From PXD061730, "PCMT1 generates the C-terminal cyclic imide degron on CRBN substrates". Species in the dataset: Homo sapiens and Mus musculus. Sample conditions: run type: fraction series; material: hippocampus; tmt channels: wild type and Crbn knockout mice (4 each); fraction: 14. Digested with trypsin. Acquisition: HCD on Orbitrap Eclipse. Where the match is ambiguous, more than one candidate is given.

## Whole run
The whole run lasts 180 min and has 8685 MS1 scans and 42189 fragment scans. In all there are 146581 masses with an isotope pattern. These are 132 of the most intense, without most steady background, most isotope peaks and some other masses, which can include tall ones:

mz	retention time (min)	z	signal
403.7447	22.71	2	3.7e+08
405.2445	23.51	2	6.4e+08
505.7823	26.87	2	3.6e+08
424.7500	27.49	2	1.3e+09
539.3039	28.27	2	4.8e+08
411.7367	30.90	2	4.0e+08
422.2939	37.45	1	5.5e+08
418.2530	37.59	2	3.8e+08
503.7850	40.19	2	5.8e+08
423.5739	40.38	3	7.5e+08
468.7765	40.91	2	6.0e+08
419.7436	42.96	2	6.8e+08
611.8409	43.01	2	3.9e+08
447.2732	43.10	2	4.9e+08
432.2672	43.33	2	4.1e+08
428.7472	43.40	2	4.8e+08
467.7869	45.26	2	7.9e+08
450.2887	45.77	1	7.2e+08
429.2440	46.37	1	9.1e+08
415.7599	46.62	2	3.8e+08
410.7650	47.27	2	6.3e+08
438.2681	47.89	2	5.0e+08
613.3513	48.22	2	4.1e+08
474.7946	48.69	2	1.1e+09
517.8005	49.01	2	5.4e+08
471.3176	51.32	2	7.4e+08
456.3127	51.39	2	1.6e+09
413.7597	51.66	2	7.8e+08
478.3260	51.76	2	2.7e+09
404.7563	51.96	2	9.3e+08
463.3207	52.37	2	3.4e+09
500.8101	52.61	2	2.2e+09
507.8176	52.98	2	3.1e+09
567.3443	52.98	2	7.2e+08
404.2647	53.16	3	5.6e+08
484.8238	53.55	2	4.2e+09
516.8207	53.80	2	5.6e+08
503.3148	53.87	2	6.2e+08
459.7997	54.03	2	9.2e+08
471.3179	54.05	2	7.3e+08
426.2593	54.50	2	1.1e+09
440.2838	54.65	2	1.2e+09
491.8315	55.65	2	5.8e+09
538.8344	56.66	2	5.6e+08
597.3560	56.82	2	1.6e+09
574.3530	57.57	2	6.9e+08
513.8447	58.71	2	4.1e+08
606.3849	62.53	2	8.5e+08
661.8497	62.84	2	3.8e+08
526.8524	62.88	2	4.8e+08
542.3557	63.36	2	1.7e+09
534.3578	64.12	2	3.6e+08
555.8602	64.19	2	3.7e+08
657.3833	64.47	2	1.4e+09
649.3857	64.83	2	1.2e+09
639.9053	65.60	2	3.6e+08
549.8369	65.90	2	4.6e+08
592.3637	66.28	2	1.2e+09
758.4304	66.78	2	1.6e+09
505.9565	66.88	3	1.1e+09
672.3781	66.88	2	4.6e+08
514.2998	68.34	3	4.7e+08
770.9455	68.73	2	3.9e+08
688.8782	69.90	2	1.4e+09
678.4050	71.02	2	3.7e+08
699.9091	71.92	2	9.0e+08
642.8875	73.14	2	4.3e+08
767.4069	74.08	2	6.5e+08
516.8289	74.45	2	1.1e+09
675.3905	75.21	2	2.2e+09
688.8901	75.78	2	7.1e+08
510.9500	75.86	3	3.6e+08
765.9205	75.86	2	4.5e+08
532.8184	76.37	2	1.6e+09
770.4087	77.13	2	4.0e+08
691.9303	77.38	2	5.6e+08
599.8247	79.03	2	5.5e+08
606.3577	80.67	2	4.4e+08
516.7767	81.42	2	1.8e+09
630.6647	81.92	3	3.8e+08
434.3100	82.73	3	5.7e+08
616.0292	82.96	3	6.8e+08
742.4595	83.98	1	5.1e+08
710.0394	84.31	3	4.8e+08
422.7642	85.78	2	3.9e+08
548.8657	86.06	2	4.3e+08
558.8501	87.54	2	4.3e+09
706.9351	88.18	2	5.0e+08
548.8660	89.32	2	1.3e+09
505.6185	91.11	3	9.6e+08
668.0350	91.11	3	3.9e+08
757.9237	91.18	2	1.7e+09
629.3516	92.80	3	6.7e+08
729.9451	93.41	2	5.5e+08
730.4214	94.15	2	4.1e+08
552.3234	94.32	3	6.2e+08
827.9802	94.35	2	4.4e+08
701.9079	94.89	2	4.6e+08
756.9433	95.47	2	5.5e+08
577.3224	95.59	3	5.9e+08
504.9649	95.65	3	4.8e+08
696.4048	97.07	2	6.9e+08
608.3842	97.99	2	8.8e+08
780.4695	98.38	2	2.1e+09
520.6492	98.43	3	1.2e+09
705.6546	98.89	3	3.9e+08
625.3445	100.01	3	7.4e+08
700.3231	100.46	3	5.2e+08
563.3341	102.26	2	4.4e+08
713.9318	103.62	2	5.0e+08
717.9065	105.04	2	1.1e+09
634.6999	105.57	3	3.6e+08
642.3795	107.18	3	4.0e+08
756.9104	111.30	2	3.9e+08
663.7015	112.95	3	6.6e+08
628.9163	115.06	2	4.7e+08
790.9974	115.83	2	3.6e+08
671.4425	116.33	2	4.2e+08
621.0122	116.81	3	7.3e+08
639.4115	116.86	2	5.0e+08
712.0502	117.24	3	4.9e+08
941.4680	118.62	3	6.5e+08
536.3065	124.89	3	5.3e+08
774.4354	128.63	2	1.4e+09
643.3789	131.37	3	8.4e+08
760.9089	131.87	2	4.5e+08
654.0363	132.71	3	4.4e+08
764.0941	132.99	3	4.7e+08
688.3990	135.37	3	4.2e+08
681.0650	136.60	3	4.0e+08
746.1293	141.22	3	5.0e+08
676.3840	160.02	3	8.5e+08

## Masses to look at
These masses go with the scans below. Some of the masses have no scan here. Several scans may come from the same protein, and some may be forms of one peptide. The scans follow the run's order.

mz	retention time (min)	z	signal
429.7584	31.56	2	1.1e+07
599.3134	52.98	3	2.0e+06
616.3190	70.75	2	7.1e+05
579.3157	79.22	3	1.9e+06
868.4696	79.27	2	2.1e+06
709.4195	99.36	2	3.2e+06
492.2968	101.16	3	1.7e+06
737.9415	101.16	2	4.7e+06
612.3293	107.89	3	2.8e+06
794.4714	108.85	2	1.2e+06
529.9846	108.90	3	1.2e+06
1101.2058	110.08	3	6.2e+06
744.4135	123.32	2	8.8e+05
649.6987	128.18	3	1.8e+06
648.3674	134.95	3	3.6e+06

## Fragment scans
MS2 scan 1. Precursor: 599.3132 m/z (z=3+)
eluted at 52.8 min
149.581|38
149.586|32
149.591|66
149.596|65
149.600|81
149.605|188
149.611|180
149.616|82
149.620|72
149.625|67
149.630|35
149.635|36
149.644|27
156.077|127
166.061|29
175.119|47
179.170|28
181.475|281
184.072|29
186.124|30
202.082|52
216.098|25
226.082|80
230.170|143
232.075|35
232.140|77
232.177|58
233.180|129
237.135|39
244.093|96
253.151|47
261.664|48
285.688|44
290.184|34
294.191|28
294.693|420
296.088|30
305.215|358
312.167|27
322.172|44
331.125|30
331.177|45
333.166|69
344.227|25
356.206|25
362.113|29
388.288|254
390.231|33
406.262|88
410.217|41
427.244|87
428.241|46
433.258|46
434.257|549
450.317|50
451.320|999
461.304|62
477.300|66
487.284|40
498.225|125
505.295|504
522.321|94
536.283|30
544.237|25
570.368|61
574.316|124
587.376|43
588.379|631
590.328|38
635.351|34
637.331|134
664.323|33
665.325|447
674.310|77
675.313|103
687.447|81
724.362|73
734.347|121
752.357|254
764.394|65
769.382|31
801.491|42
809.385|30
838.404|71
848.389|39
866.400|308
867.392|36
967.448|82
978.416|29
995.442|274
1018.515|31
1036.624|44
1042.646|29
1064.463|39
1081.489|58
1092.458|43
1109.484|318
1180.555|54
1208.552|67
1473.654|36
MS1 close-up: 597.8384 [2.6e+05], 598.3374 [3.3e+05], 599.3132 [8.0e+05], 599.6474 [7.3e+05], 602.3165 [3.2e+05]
Matches:
- [TMTpro]-EAC[Carbamidomethyl]SNENVHK[TMTpro], probability 99%
From: RNA-binding protein FXR2 (Fxr2, Q9WVR4)
Interpreted peaks: 451.320 (y1), 588.379 (y2), 434.257 (b1), 505.295 (b2), 665.325 (b3), 294.693 (y2²⁺), 305.215 (whole tag), 1109.484 (b7), 866.400 (b5), 995.442 (b6), 752.357 (b4), 637.331 (a3), 734.347 (b4-H2O), 244.093 (internal-NE), 406.262 (a1), 967.448 (a6), 687.447 (y3), 226.082 (internal-NE-H2O), 724.362 (a4), 838.404 (a5), 1208.552 (b8), 477.300 (a2), 570.368 (y2-H2O), 1081.489 (a7), 1180.555 (a8), 202.082 (internal-SN), 1092.458 (b7-NH3), 801.491 (y4), 487.284 (b2-H2O), 237.135 (internal-VH), 848.389 (b5-H2O), 232.075 (internal-AC[Carbamidomethyl]), 331.125 (internal-SNE), 978.416 (b6-NH3), 362.113 (internal-C[Carbamidomethyl]SN), 184.072 (internal-SN-H2O), 344.227 (y3²⁺), 216.098 (internal-NE-CO)

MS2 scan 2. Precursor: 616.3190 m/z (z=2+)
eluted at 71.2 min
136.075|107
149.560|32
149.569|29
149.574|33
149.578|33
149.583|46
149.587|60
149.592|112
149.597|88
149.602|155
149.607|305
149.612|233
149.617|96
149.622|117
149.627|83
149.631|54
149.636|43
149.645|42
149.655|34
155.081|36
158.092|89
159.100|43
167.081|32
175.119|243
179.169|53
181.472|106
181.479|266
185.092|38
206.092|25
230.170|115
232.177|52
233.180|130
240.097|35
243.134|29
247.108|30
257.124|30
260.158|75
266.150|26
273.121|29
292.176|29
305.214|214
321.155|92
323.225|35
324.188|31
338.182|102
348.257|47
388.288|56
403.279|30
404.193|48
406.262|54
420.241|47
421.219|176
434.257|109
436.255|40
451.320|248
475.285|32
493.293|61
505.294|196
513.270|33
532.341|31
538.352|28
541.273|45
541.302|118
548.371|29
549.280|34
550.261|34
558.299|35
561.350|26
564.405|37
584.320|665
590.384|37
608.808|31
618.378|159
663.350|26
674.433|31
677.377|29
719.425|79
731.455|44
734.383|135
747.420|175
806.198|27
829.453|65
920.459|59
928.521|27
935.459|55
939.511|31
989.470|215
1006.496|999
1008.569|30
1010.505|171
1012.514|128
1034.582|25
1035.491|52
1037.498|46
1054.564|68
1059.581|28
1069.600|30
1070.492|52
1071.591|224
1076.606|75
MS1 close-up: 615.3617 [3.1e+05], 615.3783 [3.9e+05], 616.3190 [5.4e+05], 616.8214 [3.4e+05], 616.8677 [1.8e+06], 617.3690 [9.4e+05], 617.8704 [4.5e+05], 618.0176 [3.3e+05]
Matches:
- [TMTpro]-EALEM[Oxidation]YR, probability 75%
From: Diacylglycerol kinase zeta (Dgkz, Q80UP3), if the peptide is right
Interpreted peaks: 584.320 (parent-CH4SO²⁺), 175.119 (y1), 305.214 (whole tag), 505.294 (b2), 421.219 (y3-CH4SO), 747.420 (b4), 618.378 (b3), 734.383 (y6-CH4SO), 434.257 (b1), 136.075 (imm Y), 338.182 (y2), 321.155 (y2-NH3), 158.092 (y1-NH3), 719.425 (a4), 406.262 (a1), 590.384 (a3), 550.261 (y4-CH4SO), 663.350 (y5-CH4SO)

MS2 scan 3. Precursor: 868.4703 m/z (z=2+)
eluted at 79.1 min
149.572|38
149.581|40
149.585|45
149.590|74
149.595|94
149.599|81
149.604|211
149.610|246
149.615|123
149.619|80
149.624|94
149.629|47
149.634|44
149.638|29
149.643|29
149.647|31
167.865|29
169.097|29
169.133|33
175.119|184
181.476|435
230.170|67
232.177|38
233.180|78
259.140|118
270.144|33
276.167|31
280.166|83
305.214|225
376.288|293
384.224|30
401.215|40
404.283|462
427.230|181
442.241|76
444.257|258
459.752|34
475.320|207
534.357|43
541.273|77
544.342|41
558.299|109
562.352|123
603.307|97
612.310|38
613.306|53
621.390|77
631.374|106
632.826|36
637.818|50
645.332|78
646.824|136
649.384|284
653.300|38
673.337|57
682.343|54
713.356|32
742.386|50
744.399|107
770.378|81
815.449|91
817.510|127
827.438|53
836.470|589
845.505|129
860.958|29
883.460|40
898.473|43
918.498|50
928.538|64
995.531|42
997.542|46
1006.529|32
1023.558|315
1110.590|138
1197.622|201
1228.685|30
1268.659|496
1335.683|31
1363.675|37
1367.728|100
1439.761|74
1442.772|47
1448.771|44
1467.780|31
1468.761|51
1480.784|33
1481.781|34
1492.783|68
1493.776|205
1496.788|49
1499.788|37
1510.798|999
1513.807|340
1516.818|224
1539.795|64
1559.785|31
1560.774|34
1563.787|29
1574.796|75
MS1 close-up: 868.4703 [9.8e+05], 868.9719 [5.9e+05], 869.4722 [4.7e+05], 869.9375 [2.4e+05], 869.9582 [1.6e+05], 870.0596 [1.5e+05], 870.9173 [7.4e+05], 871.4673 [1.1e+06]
Matches:
- [TMTpro]-VASSPVM[Oxidation]VSNPATR, probability 99%
From: Host cell factor 1 (Hcfc1, Q61191)
Interpreted peaks: 836.470 (parent-CH4SO²⁺), 1268.659 (y13-CH4SO), 404.283 (b1), 1023.558 (y10-CH4SO), 376.288 (a1), 649.384 (b4), 444.257 (y4), 305.214 (whole tag), 475.320 (b2), 1197.622 (y12-CH4SO), 175.119 (y1), 427.230 (y4-NH3), 1110.590 (y11-CH4SO), 845.505 (b6), 817.510 (a6), 562.352 (b3), 259.140 (y2-NH3), 558.299 (y5), 744.399 (y7), 631.374 (b4-H2O), 645.332 (y6), 541.273 (y5-NH3), 621.390 (a4), 928.538 (b7-CH4SO), 827.438 (y8-CH4SO), 1442.772 (b12-H2O), 534.357 (a3), 544.342 (b3-H2O), 270.144 (internal-PAT), 276.167 (y2), 1228.685 (b10-CH4SO)

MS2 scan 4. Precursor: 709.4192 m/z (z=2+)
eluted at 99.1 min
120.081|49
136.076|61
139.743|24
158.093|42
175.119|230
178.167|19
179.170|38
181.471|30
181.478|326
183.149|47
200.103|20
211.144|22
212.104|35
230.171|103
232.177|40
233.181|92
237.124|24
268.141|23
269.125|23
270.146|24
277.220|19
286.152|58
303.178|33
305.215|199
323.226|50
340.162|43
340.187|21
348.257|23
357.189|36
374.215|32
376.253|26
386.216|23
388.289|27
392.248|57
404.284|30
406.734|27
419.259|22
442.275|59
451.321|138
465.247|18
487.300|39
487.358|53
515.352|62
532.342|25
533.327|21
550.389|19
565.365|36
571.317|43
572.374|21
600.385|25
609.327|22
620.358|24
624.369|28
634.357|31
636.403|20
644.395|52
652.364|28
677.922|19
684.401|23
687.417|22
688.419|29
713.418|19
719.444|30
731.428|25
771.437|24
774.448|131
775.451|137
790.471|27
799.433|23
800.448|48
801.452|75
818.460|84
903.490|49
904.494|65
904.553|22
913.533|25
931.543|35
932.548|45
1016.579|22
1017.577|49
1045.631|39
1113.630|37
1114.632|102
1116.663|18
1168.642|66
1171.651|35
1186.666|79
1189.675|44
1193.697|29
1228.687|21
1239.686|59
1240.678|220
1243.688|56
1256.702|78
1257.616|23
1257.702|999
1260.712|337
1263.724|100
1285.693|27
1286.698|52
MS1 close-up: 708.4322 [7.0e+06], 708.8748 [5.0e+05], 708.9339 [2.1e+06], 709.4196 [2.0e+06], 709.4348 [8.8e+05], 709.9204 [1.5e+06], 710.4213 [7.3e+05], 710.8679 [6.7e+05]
Matches:
- [TMTpro]-PIESSILAQR, probability 99%
From: Ribosomal protein S6 kinase alpha-1 (Rps6ka1, P18653)
Interpreted peaks: 175.119 (y1), 305.215 (whole tag), 774.448 (y7), 818.460 (b5), 515.352 (b2), 286.152 (y2-NH3), 487.358 (a2), 644.395 (b3), 903.490 (y8), 800.448 (b5-H2O), 158.093 (y1-NH3), 487.300 (y4), 357.189 (y3-NH3), 931.543 (b6), 303.178 (y2), 374.215 (y3), 913.533 (b6-H2O), 600.385 (y5), 731.428 (b4), 1016.579 (y9), 687.417 (y6), 713.418 (b4-H2O)

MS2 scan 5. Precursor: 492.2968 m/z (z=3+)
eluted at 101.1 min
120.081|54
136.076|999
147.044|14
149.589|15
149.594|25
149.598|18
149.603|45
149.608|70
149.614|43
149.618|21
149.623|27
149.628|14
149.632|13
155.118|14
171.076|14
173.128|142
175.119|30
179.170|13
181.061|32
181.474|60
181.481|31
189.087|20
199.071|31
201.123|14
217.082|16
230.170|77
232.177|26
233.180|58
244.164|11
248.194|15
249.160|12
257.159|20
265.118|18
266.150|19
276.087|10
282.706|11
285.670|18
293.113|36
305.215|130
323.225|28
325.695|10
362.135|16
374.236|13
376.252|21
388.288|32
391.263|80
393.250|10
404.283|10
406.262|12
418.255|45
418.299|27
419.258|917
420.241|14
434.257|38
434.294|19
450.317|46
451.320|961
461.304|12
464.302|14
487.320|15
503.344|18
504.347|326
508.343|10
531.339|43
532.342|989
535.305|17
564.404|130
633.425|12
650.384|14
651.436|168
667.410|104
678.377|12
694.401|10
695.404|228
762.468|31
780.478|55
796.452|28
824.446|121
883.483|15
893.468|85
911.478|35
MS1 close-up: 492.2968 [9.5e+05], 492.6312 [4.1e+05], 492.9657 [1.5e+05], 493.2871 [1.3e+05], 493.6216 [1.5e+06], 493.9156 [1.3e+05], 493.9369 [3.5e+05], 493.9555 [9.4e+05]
Matches:
- [TMTpro]-NLYESIK[TMTpro], probability 98%
From: Cytohesin-1 (Cyth1, Q9QX11) (or a close relative)
Interpreted peaks: 136.076 (imm Y), 532.342 (b2), 451.320 (y1), 419.258 (b1), 504.347 (a2), 695.404 (b3), 651.436 (y3), 173.128 (internal-SI-CO), 305.215 (whole tag), 564.404 (y2), 824.446 (b4), 667.410 (a3), 893.468 (b5-H2O), 391.263 (a1), 780.478 (y4), 293.113 (internal-YE), 911.478 (b5), 762.468 (y4-H2O), 199.071 (internal-ES-H2O), 796.452 (a4), 189.087 (internal-ES-CO), 434.294 (y1-NH3), 265.118 (internal-YE-CO), 217.082 (internal-ES), 883.483 (a5), 201.123 (internal-SI), 678.377 (b3-NH3), 633.425 (y3-H2O), 282.706 (y2²⁺)

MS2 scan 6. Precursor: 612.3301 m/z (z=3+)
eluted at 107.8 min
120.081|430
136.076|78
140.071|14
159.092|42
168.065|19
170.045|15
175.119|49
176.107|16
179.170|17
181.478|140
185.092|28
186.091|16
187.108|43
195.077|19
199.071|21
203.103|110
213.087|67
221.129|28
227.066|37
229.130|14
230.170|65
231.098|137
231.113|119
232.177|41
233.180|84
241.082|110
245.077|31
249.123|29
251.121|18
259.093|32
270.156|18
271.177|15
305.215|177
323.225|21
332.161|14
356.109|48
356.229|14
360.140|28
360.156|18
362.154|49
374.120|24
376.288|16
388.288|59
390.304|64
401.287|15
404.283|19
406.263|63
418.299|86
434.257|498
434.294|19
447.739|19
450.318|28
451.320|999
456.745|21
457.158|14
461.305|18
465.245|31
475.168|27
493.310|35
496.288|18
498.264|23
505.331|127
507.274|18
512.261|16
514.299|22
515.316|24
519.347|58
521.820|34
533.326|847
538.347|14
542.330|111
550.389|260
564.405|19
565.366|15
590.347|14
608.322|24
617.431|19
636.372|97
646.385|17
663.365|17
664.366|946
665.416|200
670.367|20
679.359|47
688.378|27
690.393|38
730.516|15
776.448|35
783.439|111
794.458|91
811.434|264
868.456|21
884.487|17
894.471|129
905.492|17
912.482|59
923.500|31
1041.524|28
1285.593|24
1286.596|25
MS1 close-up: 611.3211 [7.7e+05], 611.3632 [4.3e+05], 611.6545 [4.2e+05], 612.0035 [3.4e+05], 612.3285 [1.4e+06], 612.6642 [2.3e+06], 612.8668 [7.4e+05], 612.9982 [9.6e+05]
Matches:
- [TMTpro]-EVMFTEEDVK[TMTpro], probability 99%
From: Ribosomal protein S6 kinase alpha-1 (Rps6ka1, P18653) (or a close relative)
Interpreted peaks: 451.320 (y1), 664.366 (b3), 533.326 (b2), 434.257 (b1), 120.081 (imm F), 811.434 (b4), 550.389 (y2), 665.416 (y3), 305.215 (whole tag), 231.098 (internal-TE), 894.471 (b5-H2O), 505.331 (a2), 231.113 (internal-FT-H2O), 783.439 (a4), 203.103 (internal-TE-CO), 241.082 (internal-EE-H2O), 636.372 (a3), 794.458 (y4), 213.087 (internal-TE-H2O), 406.263 (a1), 912.482 (b5), 356.109 (internal-EED-H2O), 227.066 (internal-ED-H2O), 776.448 (y4-H2O), 259.093 (internal-EE), 245.077 (internal-ED), 923.500 (y5), 249.123 (internal-FT), 1041.524 (b6), 360.140 (internal-TEE), 221.129 (internal-FT-CO), 475.168 (internal-TEED), 1286.596 (b8+i), 1285.593 (b8), 374.120 (internal-EED), 515.316 (b2-H2O), 434.294 (y1-NH3), 905.492 (y5-H2O), 884.487 (a5)

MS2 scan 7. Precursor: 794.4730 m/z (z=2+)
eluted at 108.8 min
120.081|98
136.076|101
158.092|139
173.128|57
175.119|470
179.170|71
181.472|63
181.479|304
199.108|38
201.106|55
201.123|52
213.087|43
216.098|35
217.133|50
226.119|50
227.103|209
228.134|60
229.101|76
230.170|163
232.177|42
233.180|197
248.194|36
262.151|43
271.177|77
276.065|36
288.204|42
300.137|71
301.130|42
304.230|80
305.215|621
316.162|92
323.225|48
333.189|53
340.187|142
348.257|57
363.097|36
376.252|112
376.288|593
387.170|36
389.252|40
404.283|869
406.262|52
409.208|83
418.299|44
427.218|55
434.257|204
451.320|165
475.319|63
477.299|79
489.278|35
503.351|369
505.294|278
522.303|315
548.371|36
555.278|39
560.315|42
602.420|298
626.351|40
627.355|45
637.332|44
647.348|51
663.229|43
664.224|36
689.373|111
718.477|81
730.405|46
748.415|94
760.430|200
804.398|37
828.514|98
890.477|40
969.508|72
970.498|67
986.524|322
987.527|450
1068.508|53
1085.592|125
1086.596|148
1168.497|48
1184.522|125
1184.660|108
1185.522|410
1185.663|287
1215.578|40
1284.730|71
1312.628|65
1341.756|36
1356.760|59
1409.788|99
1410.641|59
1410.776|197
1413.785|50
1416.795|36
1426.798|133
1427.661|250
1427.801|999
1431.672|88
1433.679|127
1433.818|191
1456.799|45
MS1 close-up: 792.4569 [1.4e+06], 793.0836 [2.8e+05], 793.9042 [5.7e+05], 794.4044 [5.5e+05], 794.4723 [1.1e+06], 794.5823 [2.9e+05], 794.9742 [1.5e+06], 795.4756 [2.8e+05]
Matches:
- [TMTpro]-VVVPELSAGVASR, probability 99%
From: PH-interacting protein (Phip, Q8VDD9)
Interpreted peaks: 404.283 (b1), 305.215 (whole tag), 376.288 (a1), 175.119 (y1), 503.351 (b2), 986.524 (y10), 602.420 (b3), 760.430 (y8), 1086.596 (y11+i), 340.187 (internal-PEL), 158.092 (y1-NH3), 1085.592 (y11), 1184.660 (y12), 828.514 (b5), 316.162 (y3-NH3), 969.508 (y10-NH3), 228.134 (internal-AGV), 427.218 (internal-PELS), 333.189 (y3), 647.348 (y7), 262.151 (y2), 560.315 (y6), 555.278 (internal-PELSAG), 216.098 (internal-SAG), 489.278 (y5)

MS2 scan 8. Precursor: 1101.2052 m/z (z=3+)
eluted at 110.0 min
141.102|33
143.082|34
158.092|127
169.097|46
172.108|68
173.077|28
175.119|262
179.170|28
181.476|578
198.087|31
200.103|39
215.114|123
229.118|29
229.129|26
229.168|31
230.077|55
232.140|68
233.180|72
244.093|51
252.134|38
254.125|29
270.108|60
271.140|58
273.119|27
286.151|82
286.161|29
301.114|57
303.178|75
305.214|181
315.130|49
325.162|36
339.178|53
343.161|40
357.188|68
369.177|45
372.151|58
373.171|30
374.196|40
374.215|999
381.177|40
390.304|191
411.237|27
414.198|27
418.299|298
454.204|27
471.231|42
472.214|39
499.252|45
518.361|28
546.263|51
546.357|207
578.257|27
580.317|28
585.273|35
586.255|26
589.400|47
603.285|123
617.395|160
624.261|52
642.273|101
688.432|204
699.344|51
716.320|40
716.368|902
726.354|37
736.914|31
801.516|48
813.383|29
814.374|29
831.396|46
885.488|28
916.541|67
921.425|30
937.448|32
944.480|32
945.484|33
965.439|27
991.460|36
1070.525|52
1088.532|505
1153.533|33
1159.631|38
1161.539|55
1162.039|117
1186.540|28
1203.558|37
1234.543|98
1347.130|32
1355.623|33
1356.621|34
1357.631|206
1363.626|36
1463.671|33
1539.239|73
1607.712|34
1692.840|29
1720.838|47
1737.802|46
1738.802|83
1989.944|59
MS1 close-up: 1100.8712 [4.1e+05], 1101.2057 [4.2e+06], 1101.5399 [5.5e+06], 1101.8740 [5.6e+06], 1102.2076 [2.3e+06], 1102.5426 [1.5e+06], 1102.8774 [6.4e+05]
Matches: unidentified

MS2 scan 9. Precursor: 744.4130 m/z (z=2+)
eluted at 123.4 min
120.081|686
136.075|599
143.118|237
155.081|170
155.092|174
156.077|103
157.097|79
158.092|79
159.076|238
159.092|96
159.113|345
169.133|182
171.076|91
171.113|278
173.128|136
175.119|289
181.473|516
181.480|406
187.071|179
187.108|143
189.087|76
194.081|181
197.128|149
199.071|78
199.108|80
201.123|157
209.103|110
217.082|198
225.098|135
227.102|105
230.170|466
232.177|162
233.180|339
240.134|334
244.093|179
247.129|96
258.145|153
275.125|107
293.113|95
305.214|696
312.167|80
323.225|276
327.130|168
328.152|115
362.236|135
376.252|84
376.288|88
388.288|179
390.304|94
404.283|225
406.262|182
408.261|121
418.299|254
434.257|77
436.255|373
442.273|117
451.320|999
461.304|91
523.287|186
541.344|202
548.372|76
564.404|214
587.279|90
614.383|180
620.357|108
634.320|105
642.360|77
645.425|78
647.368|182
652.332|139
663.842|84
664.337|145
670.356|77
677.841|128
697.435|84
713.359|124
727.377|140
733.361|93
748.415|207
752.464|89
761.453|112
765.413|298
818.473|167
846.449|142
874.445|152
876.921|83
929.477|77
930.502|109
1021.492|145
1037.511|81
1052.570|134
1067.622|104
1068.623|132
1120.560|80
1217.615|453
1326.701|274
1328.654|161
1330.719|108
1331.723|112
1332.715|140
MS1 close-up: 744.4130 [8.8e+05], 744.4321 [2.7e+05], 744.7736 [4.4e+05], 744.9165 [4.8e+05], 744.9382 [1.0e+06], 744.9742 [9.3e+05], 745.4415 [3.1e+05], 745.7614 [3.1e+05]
Matches:
- [TMTpro]-MSFGFYK[TMTpro], probability 99%
From: Uncharacterized protein KIAA0930 homolog (Q3UE31) (or a close relative)
Interpreted peaks: 451.320 (y1), 305.214 (whole tag), 120.081 (imm F), 136.075 (imm Y), 436.255 (b1), 523.287 (b2), 614.383 (y2), 818.473 (y4), 874.445 (b5), 846.449 (a5), 727.377 (b4), 1052.570 (y6), 408.261 (a1), 761.453 (y3), 1037.511 (b6), 642.360 (a3), 670.356 (b3)

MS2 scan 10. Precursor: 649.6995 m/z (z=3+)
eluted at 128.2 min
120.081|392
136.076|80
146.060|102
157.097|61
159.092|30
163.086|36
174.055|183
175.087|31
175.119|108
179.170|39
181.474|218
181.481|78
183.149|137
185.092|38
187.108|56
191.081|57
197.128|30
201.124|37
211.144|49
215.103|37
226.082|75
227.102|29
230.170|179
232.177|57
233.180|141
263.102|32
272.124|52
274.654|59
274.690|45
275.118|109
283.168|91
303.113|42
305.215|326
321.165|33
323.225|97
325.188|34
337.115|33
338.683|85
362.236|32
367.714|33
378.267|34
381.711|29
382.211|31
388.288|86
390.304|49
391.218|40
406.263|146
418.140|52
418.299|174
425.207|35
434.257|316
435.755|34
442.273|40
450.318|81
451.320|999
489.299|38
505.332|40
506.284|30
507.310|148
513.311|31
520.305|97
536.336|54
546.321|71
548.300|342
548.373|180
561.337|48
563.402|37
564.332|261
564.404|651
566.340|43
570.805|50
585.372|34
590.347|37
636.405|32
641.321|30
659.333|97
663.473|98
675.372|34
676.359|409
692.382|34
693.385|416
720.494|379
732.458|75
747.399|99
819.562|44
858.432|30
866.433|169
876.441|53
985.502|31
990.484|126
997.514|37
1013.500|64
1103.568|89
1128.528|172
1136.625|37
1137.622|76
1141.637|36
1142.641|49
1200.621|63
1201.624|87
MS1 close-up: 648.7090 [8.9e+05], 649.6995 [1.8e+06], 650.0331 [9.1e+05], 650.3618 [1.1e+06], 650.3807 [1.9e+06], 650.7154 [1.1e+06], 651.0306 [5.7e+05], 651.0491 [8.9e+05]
Matches:
- [TMTpro]-ENQW[Trp->Kynurenin]FDVGVIK[TMTpro], probability 90%
From: Host cell factor 1 (Hcfc1, Q61191)
Interpreted peaks: 451.320 (y1), 564.404 (y2), 676.359 (b3), 120.081 (imm F), 720.494 (y4), 548.300 (b2), 305.215 (whole tag), 434.257 (b1), 1128.528 (b6), 866.433 (b4), 406.263 (a1), 663.473 (y3), 659.333 (b3-NH3), 520.305 (a2), 1013.500 (b5), 157.097 (internal-VG), 187.108 (internal-DV-CO), 272.124 (internal-DVG), 819.562 (y5), 215.103 (internal-DV), 263.102 (internal-FD), 985.502 (a5), 159.092 (imm W)

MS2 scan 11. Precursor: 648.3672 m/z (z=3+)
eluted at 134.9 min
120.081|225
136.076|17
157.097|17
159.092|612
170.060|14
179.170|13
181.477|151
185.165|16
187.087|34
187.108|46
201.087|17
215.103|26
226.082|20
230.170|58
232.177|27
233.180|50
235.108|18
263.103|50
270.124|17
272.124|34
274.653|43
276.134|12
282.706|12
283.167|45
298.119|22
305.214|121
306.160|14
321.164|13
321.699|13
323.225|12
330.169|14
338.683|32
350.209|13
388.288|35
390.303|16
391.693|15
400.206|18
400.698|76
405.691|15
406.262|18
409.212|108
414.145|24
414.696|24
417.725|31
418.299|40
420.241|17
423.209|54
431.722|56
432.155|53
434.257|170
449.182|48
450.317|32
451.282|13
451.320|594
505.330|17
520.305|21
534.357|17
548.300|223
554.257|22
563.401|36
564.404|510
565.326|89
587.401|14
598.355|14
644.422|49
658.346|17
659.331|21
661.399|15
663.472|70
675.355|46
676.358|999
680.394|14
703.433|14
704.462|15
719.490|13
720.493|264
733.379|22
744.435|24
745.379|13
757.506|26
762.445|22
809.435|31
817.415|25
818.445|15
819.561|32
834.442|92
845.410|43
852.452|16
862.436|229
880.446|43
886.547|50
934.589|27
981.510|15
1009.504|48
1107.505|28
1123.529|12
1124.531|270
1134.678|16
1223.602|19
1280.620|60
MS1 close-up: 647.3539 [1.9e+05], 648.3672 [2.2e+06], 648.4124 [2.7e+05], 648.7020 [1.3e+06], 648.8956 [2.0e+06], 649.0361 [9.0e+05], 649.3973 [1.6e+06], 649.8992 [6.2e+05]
Compared with scan 10, this peptide measures about 4.00 Da lighter. The peaks in common include scan 10's b1, b2, b3, y1, y2, y3, y4 and y5. Moved by the same mass: scan 10's b4 to 862.436, b5 to 1009.504, b6 to 1124.531.
Matches:
- [TMTpro]-ENQWFDVGVIK[TMTpro], probability 99%
From: Host cell factor 1 (Hcfc1, Q61191)
Interpreted peaks: 676.358 (b3), 159.092 (imm W), 451.320 (y1), 564.404 (y2), 1124.531 (b6), 720.493 (y4), 862.436 (b4), 120.081 (imm F), 548.300 (b2), 434.257 (b1), 305.214 (whole tag), 834.442 (a4), 663.472 (y3), 1280.620 (b8), 263.103 (internal-FD), 1009.504 (b5), 449.182 (internal-WFD), 187.108 (internal-DV-CO), 845.410 (b4-NH3), 272.124 (internal-DVG), 819.561 (y5), 1107.505 (b6-NH3), 934.589 (y6), 215.103 (internal-DV), 659.331 (b3-NH3), 520.305 (a2), 1223.602 (b7), 235.108 (internal-FD-CO), 406.262 (a1), 157.097 (internal-VG), 658.346 (b3-H2O), 981.510 (a5), 282.706 (y2²⁺)

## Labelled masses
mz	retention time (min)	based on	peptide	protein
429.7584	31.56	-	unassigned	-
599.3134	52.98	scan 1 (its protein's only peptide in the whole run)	[TMTpro]-EAC[Carbamidomethyl]SNENVHK[TMTpro]	Fxr2 (rests on one peptide)
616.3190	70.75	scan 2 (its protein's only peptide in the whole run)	[TMTpro]-EALEM[Oxidation]YR (uncertain)	Dgkz, if the peptide is right (rests on one peptide)
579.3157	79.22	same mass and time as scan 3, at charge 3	[TMTpro]-VASSPVM[Oxidation]VSNPATR	Hcfc1
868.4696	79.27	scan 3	[TMTpro]-VASSPVM[Oxidation]VSNPATR	Hcfc1
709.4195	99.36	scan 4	[TMTpro]-PIESSILAQR	Rps6ka1
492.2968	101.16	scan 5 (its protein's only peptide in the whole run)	[TMTpro]-NLYESIK[TMTpro]	Cyth1 (or a close relative) (rests on one peptide)
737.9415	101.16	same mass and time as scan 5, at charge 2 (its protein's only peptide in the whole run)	[TMTpro]-NLYESIK[TMTpro]	Cyth1 (or a close relative) (rests on one peptide)
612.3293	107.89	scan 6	[TMTpro]-EVMFTEEDVK[TMTpro]	Rps6ka1 (or a close relative)
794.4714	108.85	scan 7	[TMTpro]-VVVPELSAGVASR	Phip
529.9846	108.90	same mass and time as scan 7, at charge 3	[TMTpro]-VVVPELSAGVASR	Phip
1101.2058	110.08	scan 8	unassigned	-
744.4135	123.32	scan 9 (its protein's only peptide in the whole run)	[TMTpro]-MSFGFYK[TMTpro]	Uncharacterized protein KIAA0930 homolog (Q3UE31) (or a close relative) (rests on one peptide)
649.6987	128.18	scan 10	[TMTpro]-ENQW[Trp->Kynurenin]FDVGVIK[TMTpro]	Hcfc1
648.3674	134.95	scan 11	[TMTpro]-ENQWFDVGVIK[TMTpro]	Hcfc1

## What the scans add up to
- Scans 3, 10 and 11: 2 peptides of Host cell factor 1 (Hcfc1, Q61191). These scans cover residues 595-608 and 1819-1829 of its 2045 residues.
- Scans 4 and 6: 2 peptides of Ribosomal protein S6 kinase alpha-1 (Rps6ka1, P18653). These scans cover residues 156-165 and 705-714 of its 724 residues. 1 of the peptides could also come from a close relative.